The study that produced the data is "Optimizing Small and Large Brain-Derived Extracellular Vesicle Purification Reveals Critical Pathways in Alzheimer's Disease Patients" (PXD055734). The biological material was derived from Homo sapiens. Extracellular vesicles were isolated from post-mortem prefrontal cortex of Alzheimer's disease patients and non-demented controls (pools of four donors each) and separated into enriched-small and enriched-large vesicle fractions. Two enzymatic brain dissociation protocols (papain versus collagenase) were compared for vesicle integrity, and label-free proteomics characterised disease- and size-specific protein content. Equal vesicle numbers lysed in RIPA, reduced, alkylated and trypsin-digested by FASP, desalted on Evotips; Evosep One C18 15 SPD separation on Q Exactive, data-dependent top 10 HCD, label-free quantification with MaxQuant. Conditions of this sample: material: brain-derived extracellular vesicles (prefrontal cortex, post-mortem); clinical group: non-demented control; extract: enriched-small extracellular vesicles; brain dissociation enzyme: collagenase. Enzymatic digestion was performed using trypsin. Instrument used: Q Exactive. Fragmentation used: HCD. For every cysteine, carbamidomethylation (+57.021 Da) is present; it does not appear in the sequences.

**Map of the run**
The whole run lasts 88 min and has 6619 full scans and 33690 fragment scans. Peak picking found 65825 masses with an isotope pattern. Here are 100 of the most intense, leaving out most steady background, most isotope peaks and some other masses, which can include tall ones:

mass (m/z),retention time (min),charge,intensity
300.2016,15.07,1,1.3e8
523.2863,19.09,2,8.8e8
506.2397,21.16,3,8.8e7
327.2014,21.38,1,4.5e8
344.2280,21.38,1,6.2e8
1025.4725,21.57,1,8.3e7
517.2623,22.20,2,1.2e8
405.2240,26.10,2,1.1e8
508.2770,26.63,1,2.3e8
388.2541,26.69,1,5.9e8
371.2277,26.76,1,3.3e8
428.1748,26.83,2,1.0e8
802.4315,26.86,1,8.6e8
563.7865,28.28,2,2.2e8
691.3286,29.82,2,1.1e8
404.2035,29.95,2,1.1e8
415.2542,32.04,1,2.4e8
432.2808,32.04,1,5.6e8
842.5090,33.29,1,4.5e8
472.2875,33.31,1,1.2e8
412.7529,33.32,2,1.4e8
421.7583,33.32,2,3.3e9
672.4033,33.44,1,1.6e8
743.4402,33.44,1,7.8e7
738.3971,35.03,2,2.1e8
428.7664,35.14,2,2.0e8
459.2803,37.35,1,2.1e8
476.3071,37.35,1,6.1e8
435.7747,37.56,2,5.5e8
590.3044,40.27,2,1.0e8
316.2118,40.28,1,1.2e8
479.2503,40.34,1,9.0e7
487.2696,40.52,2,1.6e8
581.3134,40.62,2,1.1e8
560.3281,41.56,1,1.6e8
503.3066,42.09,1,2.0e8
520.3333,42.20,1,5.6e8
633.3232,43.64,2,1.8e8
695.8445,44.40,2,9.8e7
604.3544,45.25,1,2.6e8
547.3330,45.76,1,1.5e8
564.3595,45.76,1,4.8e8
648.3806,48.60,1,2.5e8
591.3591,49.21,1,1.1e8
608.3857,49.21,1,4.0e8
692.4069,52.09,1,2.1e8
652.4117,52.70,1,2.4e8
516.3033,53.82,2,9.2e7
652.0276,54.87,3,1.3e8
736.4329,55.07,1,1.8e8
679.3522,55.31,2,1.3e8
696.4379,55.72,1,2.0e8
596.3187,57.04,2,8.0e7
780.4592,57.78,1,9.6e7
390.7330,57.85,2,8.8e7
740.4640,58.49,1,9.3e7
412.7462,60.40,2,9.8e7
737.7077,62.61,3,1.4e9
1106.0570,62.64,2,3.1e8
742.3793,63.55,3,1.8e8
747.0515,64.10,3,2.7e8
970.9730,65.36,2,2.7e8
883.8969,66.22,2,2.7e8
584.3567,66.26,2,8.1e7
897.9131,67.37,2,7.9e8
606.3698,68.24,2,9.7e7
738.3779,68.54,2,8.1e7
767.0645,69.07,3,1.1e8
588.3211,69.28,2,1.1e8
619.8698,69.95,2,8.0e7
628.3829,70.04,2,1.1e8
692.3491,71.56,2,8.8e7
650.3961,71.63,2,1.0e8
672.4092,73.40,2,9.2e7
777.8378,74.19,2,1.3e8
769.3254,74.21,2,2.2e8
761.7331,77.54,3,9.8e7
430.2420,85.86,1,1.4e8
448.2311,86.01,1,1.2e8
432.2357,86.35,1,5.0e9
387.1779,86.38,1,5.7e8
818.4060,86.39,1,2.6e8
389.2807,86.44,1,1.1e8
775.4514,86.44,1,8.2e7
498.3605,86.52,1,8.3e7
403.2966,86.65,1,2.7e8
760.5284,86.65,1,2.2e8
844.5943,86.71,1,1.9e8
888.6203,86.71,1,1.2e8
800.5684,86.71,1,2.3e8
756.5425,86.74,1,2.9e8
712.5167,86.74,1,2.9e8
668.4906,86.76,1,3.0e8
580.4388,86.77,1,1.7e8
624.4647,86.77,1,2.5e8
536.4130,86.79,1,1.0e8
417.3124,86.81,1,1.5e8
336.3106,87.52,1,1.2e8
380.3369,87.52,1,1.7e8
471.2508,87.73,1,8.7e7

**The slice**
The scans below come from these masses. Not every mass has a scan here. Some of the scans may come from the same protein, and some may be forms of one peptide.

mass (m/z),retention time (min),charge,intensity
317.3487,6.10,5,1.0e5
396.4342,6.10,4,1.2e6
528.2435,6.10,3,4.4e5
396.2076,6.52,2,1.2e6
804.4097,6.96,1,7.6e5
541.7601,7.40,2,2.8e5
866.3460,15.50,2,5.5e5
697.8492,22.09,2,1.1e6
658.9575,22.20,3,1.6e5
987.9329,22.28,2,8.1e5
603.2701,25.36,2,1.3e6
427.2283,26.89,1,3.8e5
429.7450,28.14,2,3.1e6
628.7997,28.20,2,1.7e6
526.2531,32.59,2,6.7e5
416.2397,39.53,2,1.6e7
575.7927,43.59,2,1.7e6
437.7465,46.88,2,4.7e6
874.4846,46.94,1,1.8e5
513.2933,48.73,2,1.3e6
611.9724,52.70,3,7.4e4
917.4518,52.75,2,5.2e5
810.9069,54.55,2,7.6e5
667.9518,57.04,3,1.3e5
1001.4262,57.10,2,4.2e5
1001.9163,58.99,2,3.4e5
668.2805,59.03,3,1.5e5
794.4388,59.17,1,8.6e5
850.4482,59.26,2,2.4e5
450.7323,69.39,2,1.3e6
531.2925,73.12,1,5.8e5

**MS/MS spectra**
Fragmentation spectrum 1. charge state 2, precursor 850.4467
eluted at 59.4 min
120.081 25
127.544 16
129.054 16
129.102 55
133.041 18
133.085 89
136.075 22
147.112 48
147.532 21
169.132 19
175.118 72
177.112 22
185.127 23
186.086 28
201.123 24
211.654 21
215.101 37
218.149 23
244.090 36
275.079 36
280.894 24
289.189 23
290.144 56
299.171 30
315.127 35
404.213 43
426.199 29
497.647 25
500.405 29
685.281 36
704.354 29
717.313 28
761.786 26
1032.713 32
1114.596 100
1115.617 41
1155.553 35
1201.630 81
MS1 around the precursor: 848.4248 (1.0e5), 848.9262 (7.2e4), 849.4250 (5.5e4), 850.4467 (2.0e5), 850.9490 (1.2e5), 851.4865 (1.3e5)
Fragment ions:
- y1, 175.118
- y2, 290.144
- y6, 704.354
- y10, 1114.596
- y11, 1201.630
- b2, 185.127
- b3, 299.171
- internal ANE, 315.127
Rank 1: LANEASPLTVSVIDDR
Match confidence: 0.90
From: V-type proton ATPase subunit d 1 (ATP6V0D1, P61421)

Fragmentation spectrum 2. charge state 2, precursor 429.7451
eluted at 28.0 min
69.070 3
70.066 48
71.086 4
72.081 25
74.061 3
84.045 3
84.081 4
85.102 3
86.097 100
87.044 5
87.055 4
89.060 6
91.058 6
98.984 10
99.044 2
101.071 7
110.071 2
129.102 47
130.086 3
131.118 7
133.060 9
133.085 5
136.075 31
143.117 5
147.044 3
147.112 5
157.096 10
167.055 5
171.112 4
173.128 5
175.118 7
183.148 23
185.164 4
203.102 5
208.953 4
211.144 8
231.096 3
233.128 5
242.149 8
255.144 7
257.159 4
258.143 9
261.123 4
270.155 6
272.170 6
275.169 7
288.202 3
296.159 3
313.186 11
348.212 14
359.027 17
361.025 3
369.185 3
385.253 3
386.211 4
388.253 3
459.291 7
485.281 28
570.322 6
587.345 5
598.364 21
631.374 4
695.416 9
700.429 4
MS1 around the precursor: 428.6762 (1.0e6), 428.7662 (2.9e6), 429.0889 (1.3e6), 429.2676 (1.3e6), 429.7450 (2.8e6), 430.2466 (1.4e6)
Fragment ions:
- y1, 175.118
- y2, 272.170
- y3, 386.211
- y4, 485.281
- y5, 598.364
- y6, 695.416
- y6++, 348.212
- b2, 261.123
- y2-NH3, 255.144
- y3-NH3, 369.185
- a2, 233.128
- internal PI-CO, 183.148
- internal PI, 211.144
- imm P, 70.066
- imm V, 72.081
- imm L/I, 86.097
- imm N, 87.055
- imm Y, 136.075
Rank 1: YPIVNPR
Match confidence: 0.99
From: Hyaluronan and proteoglycan link protein 4 (HAPLN4, Q86UW8)
Probable second peptide in the scan: GVIQAIQK, charge 2, m/z 428.77; its peaks: y1 147.112, b2 157.096, y2 275.169, y3 388.253, y4 459.291, y5 587.345, y6 700.429

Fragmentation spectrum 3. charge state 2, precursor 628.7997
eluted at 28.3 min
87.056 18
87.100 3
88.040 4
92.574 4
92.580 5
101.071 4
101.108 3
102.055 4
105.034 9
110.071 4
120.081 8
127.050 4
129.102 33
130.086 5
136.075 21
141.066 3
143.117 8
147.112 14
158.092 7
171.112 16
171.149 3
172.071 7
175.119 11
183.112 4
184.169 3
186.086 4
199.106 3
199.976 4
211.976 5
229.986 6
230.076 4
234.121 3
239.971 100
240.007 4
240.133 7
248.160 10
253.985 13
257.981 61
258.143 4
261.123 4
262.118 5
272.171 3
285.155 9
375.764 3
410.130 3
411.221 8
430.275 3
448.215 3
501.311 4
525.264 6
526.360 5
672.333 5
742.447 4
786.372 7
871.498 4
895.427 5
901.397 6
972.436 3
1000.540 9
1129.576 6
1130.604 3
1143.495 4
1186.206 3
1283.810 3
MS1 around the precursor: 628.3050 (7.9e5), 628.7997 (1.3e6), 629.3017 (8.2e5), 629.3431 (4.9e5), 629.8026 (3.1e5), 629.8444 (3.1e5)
Fragment ions:
- y1, 147.112
- y2, 248.160
- y3, 411.221
- y4, 525.264
- y5, 672.333
- y6, 786.372
- y7, 901.397
- y8, 972.436
- y10, 1143.495
- b2, 171.112
- b3, 285.155
- y1-H2O, 129.102
- y1-NH3, 130.086
- a2, 143.117
- imm N, 87.056
- imm D, 88.040
- imm K, 101.108
- imm F, 120.081
- imm Y, 136.075
Rank 1: LGNADNFNYTK
Match confidence: 0.99
From: Unconventional myosin-Va (MYO5A, Q9Y4I1)
Probable second peptide in the scan: KEEELQAALAR, charge 2, m/z 629.34; its peaks: y1 175.119, b2 258.143, y4 430.275, y5 501.311, y8 871.498, y9 1000.540, y10 1129.576

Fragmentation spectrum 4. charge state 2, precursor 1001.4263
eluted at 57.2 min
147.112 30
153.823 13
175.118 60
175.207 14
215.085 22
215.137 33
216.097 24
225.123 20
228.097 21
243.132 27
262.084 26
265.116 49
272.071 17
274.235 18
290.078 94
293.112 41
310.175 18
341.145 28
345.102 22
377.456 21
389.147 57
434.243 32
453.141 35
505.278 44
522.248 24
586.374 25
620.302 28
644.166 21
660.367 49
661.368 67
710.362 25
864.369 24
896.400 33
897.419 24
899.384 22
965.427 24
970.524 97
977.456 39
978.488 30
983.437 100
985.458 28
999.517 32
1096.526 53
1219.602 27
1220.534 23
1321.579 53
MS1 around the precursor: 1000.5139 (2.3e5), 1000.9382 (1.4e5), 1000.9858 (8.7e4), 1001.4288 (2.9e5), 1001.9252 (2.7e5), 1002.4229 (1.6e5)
Fragment ions:
- y1, 147.112
- y4, 434.243
- y5, 505.278
- y6, 620.302
- y8, 864.369
- y9, 977.456
- y11, 1220.534
- y12, 1321.579
- b2, 293.112
- b3, 453.141
- a2, 265.116
- internal CEV, 389.147
Rank 1: YECEVTNELEDDAGMVK
Match confidence: 0.99
From: Hyaluronan and proteoglycan link protein 4 (HAPLN4, Q86UW8)

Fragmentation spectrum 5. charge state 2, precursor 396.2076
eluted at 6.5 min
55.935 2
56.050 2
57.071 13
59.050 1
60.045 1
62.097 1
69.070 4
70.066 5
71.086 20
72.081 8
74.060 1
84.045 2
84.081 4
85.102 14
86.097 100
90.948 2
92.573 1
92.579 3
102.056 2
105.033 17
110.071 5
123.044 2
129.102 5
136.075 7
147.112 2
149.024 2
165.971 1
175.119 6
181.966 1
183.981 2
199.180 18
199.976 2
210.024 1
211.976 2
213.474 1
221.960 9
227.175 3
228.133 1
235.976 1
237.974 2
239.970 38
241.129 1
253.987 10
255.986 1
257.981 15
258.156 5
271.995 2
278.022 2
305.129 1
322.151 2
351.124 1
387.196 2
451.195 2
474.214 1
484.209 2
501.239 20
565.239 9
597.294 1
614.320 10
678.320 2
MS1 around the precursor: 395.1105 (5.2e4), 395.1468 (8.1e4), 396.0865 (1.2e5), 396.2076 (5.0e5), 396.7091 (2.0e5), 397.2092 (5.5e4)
Fragment ions:
- y1, 147.112
- y4, 451.195
- y6, 678.320
- b2, 228.133
- b4, 501.239
- y1-H2O, 129.102
- precursor-H2O++, 387.196
- imm S, 60.045
- imm K-NH3, 84.081
- imm L/I, 86.097
Rank 1: INLCGSK
Match confidence: 0.45
From: Fibrillin-1 (FBN1, P35555), if the peptide is right

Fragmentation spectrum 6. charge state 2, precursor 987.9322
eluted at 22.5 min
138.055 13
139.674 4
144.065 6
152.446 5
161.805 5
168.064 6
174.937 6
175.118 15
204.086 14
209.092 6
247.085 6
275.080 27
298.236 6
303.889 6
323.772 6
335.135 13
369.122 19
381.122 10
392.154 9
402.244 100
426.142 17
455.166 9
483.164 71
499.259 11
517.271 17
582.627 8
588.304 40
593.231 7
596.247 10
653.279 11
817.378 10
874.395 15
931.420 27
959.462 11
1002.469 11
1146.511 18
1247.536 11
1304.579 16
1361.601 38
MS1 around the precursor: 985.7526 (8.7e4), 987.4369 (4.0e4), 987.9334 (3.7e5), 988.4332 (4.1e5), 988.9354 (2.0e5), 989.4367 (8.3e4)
Fragment ions:
- y1, 175.118
- y4, 402.244
- y5, 517.271
- y6, 588.304
- y9, 817.378
- y10, 874.395
- y11, 931.420
- y14, 1146.511
- y16, 1304.579
- y17, 1361.601
- b2-H2O, 209.092
- b3-H2O, 369.122
- b4-H2O, 426.142
- b5-H2O, 483.164
- b6-H2O, 596.247
- internal CGG, 275.080
Rank 1: EPCGGLGGTGSAGGGGDAN(+0.98)GGLR
Match confidence: 0.99
From: Hyaluronan and proteoglycan link protein 4 (HAPLN4, Q86UW8)

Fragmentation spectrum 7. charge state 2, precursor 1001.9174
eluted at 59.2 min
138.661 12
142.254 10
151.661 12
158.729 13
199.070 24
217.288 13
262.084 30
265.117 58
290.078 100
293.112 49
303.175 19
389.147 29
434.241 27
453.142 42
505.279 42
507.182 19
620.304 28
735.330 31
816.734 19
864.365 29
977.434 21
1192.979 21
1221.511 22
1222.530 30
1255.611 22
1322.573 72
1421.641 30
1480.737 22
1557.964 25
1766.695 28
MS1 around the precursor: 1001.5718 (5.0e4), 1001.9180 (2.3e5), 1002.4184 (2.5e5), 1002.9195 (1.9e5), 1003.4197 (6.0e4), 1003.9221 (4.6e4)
Relative to scan 4, the neutral mass is about 0.98 Da heavier. The peaks in common include that scan's b2, b3, y4, y5, y6 and y8. Shifted by that mass: scan 4's y12 to 1322.573.
Fragment ions:
- y4, 434.241
- y5, 505.279
- y6, 620.304
- y7, 735.330
- y8, 864.365
- y12, 1322.573
- y13, 1421.641
- b2, 293.112
- b3, 453.142
- a2, 265.117
- internal EC-CO, 262.084
- internal EC, 290.078
- internal CEV, 389.147
Rank 1: YECEVTN(+0.98)ELEDDAGMVK
Match confidence: 0.95
From: Hyaluronan and proteoglycan link protein 4 (HAPLN4, Q86UW8)

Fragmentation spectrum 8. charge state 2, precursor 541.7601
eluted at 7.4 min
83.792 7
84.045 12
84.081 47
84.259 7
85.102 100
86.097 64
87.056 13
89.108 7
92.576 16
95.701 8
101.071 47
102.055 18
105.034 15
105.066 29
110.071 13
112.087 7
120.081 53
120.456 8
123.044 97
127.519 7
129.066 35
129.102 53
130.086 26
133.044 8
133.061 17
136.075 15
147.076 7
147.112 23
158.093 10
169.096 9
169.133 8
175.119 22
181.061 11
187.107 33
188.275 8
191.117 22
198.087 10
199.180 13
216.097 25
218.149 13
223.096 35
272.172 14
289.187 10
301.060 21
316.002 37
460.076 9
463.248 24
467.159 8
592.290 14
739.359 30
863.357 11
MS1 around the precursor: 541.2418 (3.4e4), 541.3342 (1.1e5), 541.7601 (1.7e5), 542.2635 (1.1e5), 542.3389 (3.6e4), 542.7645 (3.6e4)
Fragment ions:
- y1, 147.112
- y2, 218.149
- y3, 289.187
- y5, 463.248
- y6, 592.290
- y7, 739.359
- b2, 129.066
- b3, 216.097
- y1-H2O, 129.102
- y1-NH3, 130.086
- b3-H2O, 198.087
- a2, 101.071
- imm E-H2O, 84.045
- imm K-NH3, 84.081
- imm E, 102.055
- imm F, 120.081
Rank 1: GASQFESSAAK
Match confidence: 0.99
From: Vesicle-associated membrane protein 1 (VAMP1, P23763)

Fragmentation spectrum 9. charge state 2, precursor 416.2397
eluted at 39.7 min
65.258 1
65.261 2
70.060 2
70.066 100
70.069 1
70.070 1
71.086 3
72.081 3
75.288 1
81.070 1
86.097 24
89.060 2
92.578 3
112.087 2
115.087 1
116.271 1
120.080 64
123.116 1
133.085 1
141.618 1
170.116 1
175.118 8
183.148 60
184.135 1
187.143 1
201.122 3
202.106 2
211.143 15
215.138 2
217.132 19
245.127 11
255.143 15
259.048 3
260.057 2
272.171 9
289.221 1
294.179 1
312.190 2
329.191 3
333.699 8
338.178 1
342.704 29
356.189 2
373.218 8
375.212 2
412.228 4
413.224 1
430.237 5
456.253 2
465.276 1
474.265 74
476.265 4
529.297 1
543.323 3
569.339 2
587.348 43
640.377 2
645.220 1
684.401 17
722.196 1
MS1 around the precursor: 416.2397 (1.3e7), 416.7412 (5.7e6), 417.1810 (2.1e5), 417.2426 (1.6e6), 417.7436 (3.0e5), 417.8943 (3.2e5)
Fragment ions:
- y1, 175.118
- y2, 272.171
- y3, 373.218
- y4, 474.265
- y5, 587.348
- y5++, 294.179
- y6, 684.401
- y6++, 342.704
- b2, 245.127
- y2-NH3, 255.143
- y3-NH3, 356.189
- y4-H2O, 456.253
- y5-H2O, 569.339
- y6-H2O++, 333.699
- a2, 217.132
- internal PI-CO, 183.148
- internal IT-CO, 187.143
- internal PI, 211.143
- internal IT, 215.138
- internal PIT, 312.190
- imm P, 70.066
- imm L/I, 86.097
- imm R-NH3, 112.087
- imm F, 120.080
Rank 1: FPITTPR
Match confidence: 0.99
From: Hyaluronan and proteoglycan link protein 2 (HAPLN2, Q9GZV7)

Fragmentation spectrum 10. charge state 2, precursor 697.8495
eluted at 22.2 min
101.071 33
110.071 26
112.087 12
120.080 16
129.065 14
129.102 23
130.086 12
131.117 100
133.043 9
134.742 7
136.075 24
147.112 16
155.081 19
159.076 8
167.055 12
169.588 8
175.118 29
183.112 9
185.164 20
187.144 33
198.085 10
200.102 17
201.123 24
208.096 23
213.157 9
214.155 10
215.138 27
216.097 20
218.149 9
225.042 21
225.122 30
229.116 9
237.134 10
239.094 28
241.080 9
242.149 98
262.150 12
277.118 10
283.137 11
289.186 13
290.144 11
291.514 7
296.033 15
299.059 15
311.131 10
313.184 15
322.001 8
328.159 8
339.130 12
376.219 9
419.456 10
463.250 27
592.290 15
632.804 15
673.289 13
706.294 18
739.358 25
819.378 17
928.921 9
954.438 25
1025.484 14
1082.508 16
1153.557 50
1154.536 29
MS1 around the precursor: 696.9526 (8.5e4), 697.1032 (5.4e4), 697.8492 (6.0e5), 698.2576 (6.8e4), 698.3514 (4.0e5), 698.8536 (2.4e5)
Compared with scan 8, this peptide measures about 312.18 Da heavier. Recurring here: scan 8's y1, y2, y3, y5, y6 and y7.
Fragment ions:
- y1, 147.112
- y2, 218.149
- y3, 289.186
- y4, 376.219
- y5, 463.250
- y6, 592.290
- y7, 739.358
- y9, 954.438
- y10, 1025.484
- y11, 1082.508
- y12, 1153.557
- b2, 242.149
- b3, 313.184
- y1-H2O, 129.102
- y1-NH3, 130.086
- y2-NH3, 201.123
- b2-NH3, 225.122
- a2, 214.155
- internal GAS-H2O, 198.085
- internal AGA, 200.102
- internal GAS, 216.097
- internal QAGA, 328.159
- imm Q, 101.071
- imm F, 120.080
Rank 1: LQAGASQFESSAAK
Match confidence: 0.99
From: Vesicle-associated membrane protein 1 (VAMP1, P23763)

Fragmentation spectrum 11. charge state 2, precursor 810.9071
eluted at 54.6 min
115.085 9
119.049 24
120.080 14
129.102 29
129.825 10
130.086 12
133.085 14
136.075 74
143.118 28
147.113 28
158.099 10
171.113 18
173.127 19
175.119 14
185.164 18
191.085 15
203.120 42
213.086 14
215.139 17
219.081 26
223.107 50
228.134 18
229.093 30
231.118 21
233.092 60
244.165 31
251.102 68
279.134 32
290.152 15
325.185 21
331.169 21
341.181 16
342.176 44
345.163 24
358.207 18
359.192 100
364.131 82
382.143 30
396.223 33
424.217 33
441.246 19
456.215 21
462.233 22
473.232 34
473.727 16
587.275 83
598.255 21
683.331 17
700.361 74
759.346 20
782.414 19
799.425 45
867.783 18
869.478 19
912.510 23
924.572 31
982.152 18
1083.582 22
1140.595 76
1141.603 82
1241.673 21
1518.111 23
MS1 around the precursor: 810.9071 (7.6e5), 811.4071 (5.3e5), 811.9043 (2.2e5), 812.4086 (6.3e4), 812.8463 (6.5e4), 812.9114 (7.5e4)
Fragment ions:
- y1, 147.113
- y3, 359.192
- y4, 473.232
- y5, 587.275
- y6, 700.361
- y7, 799.425
- y8, 912.510
- y10, 1083.582
- y11, 1140.595
- b2, 251.102
- b3, 382.143
- y1-H2O, 129.102
- y1-NH3, 130.086
- y3-H2O, 341.181
- y4-NH3, 456.215
- y6-NH3, 683.331
- y7-NH3, 782.414
- b2-H2O, 233.092
- b3-H2O, 364.131
- a2, 223.107
- internal SM-CO, 191.085
- internal PD, 213.086
- internal SM, 219.081
- internal NL, 228.134
- internal NN, 229.093
- internal INN, 342.176
- internal VINN, 441.246
- imm Y, 136.075
- y11 isotope, 1141.603
Rank 1: YSMVGGNLVINNPDK
Match confidence: 0.99
From: Contactin-1 (CNTN1, Q12860)

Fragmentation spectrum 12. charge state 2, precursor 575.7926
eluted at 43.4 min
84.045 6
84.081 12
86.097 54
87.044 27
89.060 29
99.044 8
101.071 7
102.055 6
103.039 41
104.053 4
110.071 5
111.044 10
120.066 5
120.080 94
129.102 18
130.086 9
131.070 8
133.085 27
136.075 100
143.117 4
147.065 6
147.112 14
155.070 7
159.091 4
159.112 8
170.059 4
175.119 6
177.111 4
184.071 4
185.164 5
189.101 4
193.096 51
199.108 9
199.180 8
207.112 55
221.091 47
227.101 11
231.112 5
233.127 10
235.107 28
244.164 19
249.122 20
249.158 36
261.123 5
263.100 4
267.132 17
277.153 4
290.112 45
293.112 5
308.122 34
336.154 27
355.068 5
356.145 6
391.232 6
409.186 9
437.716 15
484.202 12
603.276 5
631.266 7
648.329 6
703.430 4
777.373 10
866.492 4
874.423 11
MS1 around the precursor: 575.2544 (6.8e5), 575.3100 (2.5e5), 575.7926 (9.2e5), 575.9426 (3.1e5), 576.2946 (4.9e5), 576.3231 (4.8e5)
Fragment ions:
- y1, 147.112
- y2, 244.164
- y3, 391.232
- y5, 648.329
- y6, 777.373
- y7, 874.423
- y7++, 437.716
- b2, 277.153
- y1-H2O, 129.102
- y1-NH3, 130.086
- a2, 249.158
- internal PEE, 356.145
- internal PEEQ, 484.202
- internal PEEQF, 631.266
- imm E-H2O, 84.045
- imm K-NH3, 84.081
- imm L/I, 86.097
- imm Q, 101.071
- imm E, 102.055
- imm F, 120.080
- imm Y, 136.075
Rank 1: YLPEEQFPK
Match confidence: 0.85
From: Sodium/potassium-transporting ATPase subunit alpha-3 (ATP1A3, P13637)

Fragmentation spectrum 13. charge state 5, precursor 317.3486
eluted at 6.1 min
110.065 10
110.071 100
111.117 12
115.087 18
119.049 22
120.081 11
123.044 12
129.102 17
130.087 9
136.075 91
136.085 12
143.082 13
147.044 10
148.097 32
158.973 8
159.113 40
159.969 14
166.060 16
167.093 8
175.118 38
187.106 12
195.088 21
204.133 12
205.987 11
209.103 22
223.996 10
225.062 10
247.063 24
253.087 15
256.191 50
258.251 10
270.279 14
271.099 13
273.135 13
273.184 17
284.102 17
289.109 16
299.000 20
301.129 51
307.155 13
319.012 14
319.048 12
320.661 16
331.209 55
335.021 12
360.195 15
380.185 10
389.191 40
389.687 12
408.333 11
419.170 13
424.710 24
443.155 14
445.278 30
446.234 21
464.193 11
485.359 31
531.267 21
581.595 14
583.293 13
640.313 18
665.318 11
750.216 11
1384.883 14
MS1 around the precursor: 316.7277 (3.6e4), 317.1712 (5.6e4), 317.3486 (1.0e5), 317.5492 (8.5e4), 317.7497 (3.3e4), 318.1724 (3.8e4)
Fragment ions:
- y1, 175.118
- y3, 331.209
- y4, 446.234
- y5, 583.293
- y6, 640.313
- y6++, 320.661
- y7++, 389.191
- y8++, 424.710
- y9+++, 307.155
- b2, 301.129
- b3, 464.193
- y7-H2O++, 380.185
- a2, 273.135
- imm H, 110.071
- imm Y, 136.075
Rank 1: YHYEAAAHGHDGVR
Match confidence: 0.99
From: Hyaluronan and proteoglycan link protein 4 (HAPLN4, Q86UW8)

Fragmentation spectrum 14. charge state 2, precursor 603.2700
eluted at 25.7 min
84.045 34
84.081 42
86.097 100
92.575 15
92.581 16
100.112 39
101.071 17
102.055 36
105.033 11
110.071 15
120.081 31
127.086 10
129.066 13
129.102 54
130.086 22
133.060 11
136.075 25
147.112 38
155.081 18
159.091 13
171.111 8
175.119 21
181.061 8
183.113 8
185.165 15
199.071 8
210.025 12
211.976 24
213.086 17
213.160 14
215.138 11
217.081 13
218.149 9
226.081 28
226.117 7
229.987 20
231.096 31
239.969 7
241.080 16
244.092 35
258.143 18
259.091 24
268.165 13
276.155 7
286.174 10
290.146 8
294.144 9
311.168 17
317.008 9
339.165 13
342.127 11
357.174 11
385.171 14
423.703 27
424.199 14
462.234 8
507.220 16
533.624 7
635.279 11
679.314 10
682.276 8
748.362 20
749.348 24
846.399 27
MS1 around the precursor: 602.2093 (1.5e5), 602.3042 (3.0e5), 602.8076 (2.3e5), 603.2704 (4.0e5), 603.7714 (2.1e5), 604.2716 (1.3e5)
Fragment ions:
- y1, 147.112
- y2, 276.155
- y3, 462.234
- y6, 749.348
- y7, 846.399
- y7++, 423.703
- b2, 259.091
- y1-H2O, 129.102
- y1-NH3, 130.086
- y2-H2O, 258.143
- b2-H2O, 241.080
- b3-H2O, 342.127
- a1, 102.055
- a2, 231.096
- internal TPGT, 357.174
- internal ETPG, 385.171
- imm E-H2O, 84.045
- imm K-NH3, 84.081
- imm W, 159.091
Rank 1: EETPGTEWEK
Match confidence: 0.99
From: Clathrin light chain B (CLTB, P09497)

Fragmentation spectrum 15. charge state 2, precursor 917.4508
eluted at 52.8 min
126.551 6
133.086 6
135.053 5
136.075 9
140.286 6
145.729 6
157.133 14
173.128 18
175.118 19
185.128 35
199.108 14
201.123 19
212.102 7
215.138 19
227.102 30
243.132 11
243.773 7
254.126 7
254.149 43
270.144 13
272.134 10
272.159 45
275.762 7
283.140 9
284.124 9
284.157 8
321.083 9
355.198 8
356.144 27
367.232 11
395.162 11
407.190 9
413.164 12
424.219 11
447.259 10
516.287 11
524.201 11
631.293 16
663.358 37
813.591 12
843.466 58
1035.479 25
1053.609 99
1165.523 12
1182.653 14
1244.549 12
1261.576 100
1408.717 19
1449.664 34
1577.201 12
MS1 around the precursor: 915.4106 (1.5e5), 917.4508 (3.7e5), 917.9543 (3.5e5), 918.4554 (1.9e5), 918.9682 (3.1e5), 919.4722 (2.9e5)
Fragment ions:
- y1, 175.118
- y4, 516.287
- y5, 663.358
- y8, 1035.479
- y10, 1261.576
- y10++, 631.293
- y12, 1449.664
- b2, 185.128
- b3, 272.159
- y2-NH3, 272.134
- y10-NH3, 1244.549
- b3-H2O, 254.149
- b4-H2O, 367.232
- a2, 157.133
- internal SI-CO, 173.128
- internal TP, 199.108
- internal SI, 201.123
- internal PE, 227.102
- internal PEE, 356.144
Rank 1: LASISTPEEQDFINNR
Match confidence: 0.99
From: Brevican core protein (BCAN, Q96GW7)

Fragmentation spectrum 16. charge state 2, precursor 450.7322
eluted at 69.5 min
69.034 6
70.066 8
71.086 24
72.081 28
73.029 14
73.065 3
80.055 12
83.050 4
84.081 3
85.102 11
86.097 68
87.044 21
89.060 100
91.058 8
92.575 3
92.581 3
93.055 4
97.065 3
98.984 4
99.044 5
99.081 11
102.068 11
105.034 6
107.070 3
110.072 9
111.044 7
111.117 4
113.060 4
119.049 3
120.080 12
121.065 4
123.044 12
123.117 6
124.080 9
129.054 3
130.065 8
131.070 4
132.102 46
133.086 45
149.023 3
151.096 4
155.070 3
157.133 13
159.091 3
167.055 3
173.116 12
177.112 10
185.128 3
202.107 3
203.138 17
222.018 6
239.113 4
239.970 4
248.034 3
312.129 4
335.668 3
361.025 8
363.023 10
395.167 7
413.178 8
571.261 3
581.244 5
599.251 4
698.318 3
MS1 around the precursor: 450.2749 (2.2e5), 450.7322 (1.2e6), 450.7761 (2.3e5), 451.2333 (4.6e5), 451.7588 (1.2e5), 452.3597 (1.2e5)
Fragment ions:
- y1, 132.102
- y2, 203.138
- b3, 312.129
- b4, 413.178
- b5, 599.251
- b6, 698.318
- y2-H2O, 185.128
- b4-H2O, 395.167
- b5-H2O, 581.244
- a5, 571.261
- imm V, 72.081
- imm L/I, 86.097
- imm H, 110.072
- imm W, 159.091
Rank 1: SSHTWVAL
Match confidence: 0.98
From: Sodium/potassium-transporting ATPase subunit alpha-3 (ATP1A3, P13637)

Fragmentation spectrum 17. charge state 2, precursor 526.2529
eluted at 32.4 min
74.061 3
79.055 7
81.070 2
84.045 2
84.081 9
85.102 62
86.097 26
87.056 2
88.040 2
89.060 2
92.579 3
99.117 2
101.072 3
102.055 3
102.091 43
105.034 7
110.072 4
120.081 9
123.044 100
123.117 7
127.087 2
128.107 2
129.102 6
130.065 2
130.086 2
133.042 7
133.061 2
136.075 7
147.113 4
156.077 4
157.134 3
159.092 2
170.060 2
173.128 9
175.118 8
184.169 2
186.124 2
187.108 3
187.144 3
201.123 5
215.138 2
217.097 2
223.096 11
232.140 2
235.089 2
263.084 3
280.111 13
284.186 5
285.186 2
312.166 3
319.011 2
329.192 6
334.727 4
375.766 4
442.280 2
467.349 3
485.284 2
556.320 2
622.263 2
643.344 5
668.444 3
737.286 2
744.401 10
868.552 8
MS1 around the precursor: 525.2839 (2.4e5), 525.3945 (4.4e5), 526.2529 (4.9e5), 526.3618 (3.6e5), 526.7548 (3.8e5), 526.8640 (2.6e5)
Fragment ions:
- y1, 175.118
- y2, 232.140
- y3, 329.192
- y4, 442.280
- y5, 556.320
- y6, 643.344
- y7, 744.401
- y3-NH3, 312.166
- a1, 133.042
- a2, 280.111
- imm T, 74.061
- imm L/I, 86.097
- imm N, 87.056
- imm F, 120.081
Rank 1: CFTSNLPGR
Match confidence: 0.95
From: Hyaluronan and proteoglycan link protein 4 (HAPLN4, Q86UW8)

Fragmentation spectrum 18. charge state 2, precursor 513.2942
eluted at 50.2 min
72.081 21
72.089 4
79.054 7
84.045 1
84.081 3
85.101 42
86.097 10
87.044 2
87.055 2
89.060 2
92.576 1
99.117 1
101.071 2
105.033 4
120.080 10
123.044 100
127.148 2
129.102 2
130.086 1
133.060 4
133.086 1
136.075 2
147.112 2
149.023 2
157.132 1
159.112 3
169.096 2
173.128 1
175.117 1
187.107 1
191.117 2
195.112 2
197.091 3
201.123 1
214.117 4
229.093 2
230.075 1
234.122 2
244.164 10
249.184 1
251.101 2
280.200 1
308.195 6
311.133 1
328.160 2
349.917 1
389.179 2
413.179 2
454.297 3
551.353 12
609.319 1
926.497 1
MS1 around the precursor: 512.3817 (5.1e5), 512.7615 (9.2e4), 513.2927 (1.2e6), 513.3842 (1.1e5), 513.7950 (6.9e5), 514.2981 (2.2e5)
Fragment ions:
- y1, 147.112
- y2, 244.164
- y4, 454.297
- y5, 551.353
- y8, 926.497
- b2, 214.117
- b3, 328.160
- y1-H2O, 129.102
- y1-NH3, 130.086
- b2-NH3, 197.091
- b3-NH3, 311.133
- internal PPL, 308.195
- imm V, 72.081
- imm K-NH3, 84.081
- imm L/I, 86.097
- imm N, 87.055
- imm F, 120.080
Rank 1: VNNFPPLPK
Match confidence: 0.99
From: Secretory carrier-associated membrane protein 5 (SCAMP5, Q8TAC9)

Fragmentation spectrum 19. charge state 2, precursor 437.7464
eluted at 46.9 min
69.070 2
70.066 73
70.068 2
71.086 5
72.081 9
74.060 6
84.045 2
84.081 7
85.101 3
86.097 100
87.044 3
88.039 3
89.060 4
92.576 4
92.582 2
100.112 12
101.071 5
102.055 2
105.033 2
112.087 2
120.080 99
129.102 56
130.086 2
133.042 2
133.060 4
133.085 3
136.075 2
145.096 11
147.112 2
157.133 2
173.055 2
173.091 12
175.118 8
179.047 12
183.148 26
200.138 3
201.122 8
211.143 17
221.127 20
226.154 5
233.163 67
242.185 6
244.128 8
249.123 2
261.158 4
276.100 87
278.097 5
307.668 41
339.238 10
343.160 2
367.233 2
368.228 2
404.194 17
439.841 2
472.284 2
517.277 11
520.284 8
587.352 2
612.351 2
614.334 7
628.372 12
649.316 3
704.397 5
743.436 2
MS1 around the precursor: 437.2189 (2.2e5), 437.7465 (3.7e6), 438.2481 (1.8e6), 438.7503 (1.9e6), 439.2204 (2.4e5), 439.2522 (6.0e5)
Fragment ions:
- y1, 179.047
- y2, 276.100
- y3, 404.194
- y4, 517.277
- y5, 614.334
- y5++, 307.668
- b2, 261.158
- a2, 233.163
- internal IP-CO, 183.148
- internal IP, 211.143
- internal KP, 226.154
- internal LK, 242.185
- internal PLK, 339.238
- imm P, 70.066
- imm K-NH3, 84.081
- imm L/I, 86.097
- imm F, 120.080
- imm C(cam), 133.042
Rank 1: FIPLKPC
Match confidence: 0.95
From: Secretory carrier-associated membrane protein 5 (SCAMP5, Q8TAC9)

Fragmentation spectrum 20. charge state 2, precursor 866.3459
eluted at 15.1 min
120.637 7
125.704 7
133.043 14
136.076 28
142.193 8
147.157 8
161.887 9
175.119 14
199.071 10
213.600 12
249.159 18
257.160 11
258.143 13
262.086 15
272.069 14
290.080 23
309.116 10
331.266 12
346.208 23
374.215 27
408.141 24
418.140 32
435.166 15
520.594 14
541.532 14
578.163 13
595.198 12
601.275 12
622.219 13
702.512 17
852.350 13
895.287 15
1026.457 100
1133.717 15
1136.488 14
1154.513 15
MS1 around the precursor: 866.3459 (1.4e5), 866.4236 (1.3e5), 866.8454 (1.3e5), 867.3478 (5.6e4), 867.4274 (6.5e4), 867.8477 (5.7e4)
Fragment ions:
- y1, 175.119
- y3, 374.215
- y9, 1026.457
- y10, 1154.513
- b2, 290.080
- b3, 418.140
- b4, 578.163
- b2-H2O, 272.069
- a1, 133.043
- a2, 262.086
- imm Y, 136.076
Rank 1: CEQCQPGYYGDAQR
Match confidence: 0.90
From: Basement membrane-specific heparan sulfate proteoglycan core protein (HSPG2, P98160)

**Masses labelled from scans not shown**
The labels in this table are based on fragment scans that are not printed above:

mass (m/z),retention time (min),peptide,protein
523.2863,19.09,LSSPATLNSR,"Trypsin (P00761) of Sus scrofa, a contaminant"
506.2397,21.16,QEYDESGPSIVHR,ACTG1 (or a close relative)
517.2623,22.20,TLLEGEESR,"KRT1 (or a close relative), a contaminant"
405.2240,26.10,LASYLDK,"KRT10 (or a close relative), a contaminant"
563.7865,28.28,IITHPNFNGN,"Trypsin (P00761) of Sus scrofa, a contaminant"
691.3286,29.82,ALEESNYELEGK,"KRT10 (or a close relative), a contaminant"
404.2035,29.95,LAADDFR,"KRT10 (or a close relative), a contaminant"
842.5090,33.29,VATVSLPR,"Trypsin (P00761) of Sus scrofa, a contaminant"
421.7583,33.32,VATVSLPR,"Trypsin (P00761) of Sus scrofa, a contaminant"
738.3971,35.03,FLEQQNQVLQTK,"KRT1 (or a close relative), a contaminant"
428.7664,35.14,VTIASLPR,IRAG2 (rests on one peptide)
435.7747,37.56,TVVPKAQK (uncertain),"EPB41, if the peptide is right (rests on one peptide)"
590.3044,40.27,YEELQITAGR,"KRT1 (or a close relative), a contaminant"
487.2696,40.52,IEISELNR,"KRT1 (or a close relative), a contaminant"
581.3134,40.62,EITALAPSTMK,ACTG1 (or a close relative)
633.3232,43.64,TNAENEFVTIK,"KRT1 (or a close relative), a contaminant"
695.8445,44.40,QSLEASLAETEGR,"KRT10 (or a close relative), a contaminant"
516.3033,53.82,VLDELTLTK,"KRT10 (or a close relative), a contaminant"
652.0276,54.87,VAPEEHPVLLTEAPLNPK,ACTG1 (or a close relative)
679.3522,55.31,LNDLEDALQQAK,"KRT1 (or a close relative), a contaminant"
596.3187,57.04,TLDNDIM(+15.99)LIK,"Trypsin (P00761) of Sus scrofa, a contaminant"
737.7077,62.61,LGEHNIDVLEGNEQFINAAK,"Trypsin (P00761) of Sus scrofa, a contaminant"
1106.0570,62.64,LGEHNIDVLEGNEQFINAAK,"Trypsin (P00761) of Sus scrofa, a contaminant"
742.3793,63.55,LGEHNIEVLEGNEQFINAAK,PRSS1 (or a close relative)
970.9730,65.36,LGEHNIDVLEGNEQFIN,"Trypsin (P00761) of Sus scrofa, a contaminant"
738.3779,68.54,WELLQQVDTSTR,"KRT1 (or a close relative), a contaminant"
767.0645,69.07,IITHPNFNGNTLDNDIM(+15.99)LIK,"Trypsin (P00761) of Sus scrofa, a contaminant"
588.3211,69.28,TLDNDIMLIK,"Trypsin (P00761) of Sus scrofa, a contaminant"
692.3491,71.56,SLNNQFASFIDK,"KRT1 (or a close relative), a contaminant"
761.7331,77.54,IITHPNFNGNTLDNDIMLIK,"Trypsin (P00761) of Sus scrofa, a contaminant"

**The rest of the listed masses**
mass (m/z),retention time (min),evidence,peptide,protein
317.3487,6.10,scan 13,YHYEAAAHGHDGVR,HAPLN4
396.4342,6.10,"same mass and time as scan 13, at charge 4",YHYEAAAHGHDGVR,HAPLN4
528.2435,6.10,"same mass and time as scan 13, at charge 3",YHYEAAAHGHDGVR,HAPLN4
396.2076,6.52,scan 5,INLCGSK (only a guess),"FBN1, if the peptide is right"
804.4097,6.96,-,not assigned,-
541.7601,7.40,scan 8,GASQFESSAAK,VAMP1
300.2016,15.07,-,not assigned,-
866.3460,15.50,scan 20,CEQCQPGYYGDAQR,HSPG2
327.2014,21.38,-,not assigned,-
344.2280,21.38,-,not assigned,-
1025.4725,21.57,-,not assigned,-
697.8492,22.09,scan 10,LQAGASQFESSAAK,VAMP1
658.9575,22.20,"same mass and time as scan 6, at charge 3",EPCGGLGGTGSAGGGGDAN(+0.98)GGLR,HAPLN4
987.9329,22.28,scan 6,EPCGGLGGTGSAGGGGDAN(+0.98)GGLR,HAPLN4
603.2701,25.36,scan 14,EETPGTEWEK,CLTB
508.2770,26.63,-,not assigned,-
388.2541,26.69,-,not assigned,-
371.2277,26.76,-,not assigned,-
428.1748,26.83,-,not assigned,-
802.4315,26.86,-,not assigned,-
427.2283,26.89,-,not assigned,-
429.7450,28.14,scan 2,YPIVNPR,HAPLN4
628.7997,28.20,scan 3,LGNADNFNYTK,MYO5A
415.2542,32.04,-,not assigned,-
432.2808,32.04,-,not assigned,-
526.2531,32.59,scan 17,CFTSNLPGR,HAPLN4
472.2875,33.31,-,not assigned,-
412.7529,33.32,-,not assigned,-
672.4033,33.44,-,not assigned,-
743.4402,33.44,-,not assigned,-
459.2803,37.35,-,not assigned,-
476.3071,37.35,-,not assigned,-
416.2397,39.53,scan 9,FPITTPR,HAPLN2
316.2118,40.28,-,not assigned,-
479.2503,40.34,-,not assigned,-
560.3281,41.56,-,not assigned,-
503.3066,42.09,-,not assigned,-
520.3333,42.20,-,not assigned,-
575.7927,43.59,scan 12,YLPEEQFPK,ATP1A3
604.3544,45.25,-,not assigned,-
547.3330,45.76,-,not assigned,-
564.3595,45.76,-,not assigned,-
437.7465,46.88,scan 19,FIPLKPC,SCAMP5
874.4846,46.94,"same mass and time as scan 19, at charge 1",FIPLKPC,SCAMP5
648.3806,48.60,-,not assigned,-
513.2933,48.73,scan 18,VNNFPPLPK,SCAMP5
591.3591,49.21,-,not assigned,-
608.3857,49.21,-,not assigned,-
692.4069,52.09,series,"likely a PEG-type polymer or detergent, in a series 44.026 Da apart in neutral mass",-
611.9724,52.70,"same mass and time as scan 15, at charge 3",LASISTPEEQDFINNR,BCAN
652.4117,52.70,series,"likely a PEG-type polymer or detergent, in a series 44.026 Da apart in neutral mass",-
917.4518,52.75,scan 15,LASISTPEEQDFINNR,BCAN
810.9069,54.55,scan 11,YSMVGGNLVINNPDK,CNTN1
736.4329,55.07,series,"likely a PEG-type polymer or detergent, in a series 44.026 Da apart in neutral mass",-
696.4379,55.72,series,"likely a PEG-type polymer or detergent, in a series 44.026 Da apart in neutral mass",-
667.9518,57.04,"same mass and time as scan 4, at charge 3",YECEVTNELEDDAGMVK,HAPLN4
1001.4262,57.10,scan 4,YECEVTNELEDDAGMVK,HAPLN4
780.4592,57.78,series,"likely a PEG-type polymer or detergent, in a series 44.026 Da apart in neutral mass",-
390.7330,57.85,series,"likely a PEG-type polymer or detergent, in a series 44.026 Da apart in neutral mass",-
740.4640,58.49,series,"likely a PEG-type polymer or detergent, in a series 44.026 Da apart in neutral mass",-
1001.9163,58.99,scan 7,YECEVTN(+0.98)ELEDDAGMVK,HAPLN4
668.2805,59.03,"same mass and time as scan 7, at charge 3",YECEVTN(+0.98)ELEDDAGMVK,HAPLN4
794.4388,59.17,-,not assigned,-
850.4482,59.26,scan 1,LANEASPLTVSVIDDR,ATP6V0D1
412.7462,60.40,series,"likely a PEG-type polymer or detergent, in a series 44.026 Da apart in neutral mass",-
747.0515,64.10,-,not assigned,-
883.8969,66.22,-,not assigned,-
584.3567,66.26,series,"likely a PEG-type polymer or detergent, in a series 44.026 Da apart in neutral mass",-
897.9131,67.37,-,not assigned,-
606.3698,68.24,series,"likely a PEG-type polymer or detergent, in a series 44.026 Da apart in neutral mass",-
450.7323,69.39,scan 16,SSHTWVAL,ATP1A3
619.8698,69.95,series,"likely a PEG-type polymer or detergent, in a series 44.026 Da apart in neutral mass",-
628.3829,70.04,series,"likely a PEG-type polymer or detergent, in a series 44.026 Da apart in neutral mass",-
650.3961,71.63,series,"likely a PEG-type polymer or detergent, in a series 44.026 Da apart in neutral mass",-
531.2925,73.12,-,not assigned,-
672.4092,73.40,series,"likely a PEG-type polymer or detergent, in a series 44.026 Da apart in neutral mass",-
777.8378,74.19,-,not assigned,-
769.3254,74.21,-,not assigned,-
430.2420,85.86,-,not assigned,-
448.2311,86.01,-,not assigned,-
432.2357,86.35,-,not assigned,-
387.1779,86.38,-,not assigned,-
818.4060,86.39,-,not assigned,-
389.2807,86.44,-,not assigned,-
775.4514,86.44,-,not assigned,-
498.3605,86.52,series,"likely a PEG-type polymer or detergent, in a series 44.026 Da apart in neutral mass",-
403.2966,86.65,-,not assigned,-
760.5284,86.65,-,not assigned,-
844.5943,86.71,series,"likely a PEG-type polymer or detergent, in a series 44.026 Da apart in neutral mass",-
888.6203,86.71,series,"likely a PEG-type polymer or detergent, in a series 44.026 Da apart in neutral mass",-
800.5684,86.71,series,"likely a PEG-type polymer or detergent, in a series 44.026 Da apart in neutral mass",-
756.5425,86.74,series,"likely a PEG-type polymer or detergent, in a series 44.026 Da apart in neutral mass",-
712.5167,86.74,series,"likely a PEG-type polymer or detergent, in a series 44.026 Da apart in neutral mass",-
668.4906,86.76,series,"likely a PEG-type polymer or detergent, in a series 44.026 Da apart in neutral mass",-
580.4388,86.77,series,"likely a PEG-type polymer or detergent, in a series 44.026 Da apart in neutral mass",-
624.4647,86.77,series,"likely a PEG-type polymer or detergent, in a series 44.026 Da apart in neutral mass",-
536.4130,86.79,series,"likely a PEG-type polymer or detergent, in a series 44.026 Da apart in neutral mass",-
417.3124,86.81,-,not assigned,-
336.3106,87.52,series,"likely a PEG-type polymer or detergent, in a series 44.026 Da apart in neutral mass",-
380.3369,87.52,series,"likely a PEG-type polymer or detergent, in a series 44.026 Da apart in neutral mass",-
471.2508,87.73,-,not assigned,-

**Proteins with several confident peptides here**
- Scans 2, 4, 6, 7, 13 and 17: 5 peptides of Hyaluronan and proteoglycan link protein 4 (HAPLN4, Q86UW8). These scans cover residues 70-83, 141-157, 228-250, 266-274 and 330-336 of its 402 residues.
- Scans 8 and 10: 2 peptides of Vesicle-associated membrane protein 1 (VAMP1, P23763). These scans cover residues 72-85 of its 118 residues.
- Scans 12 and 16: 2 peptides of Sodium/potassium-transporting ATPase subunit alpha-3 (ATP1A3, P13637). These scans cover residues 404-411 and 549-557 of its 1013 residues.
- Scans 18 and 19: 2 peptides of Secretory carrier-associated membrane protein 5 (SCAMP5, Q8TAC9). These scans cover residues 5-20 of its 235 residues.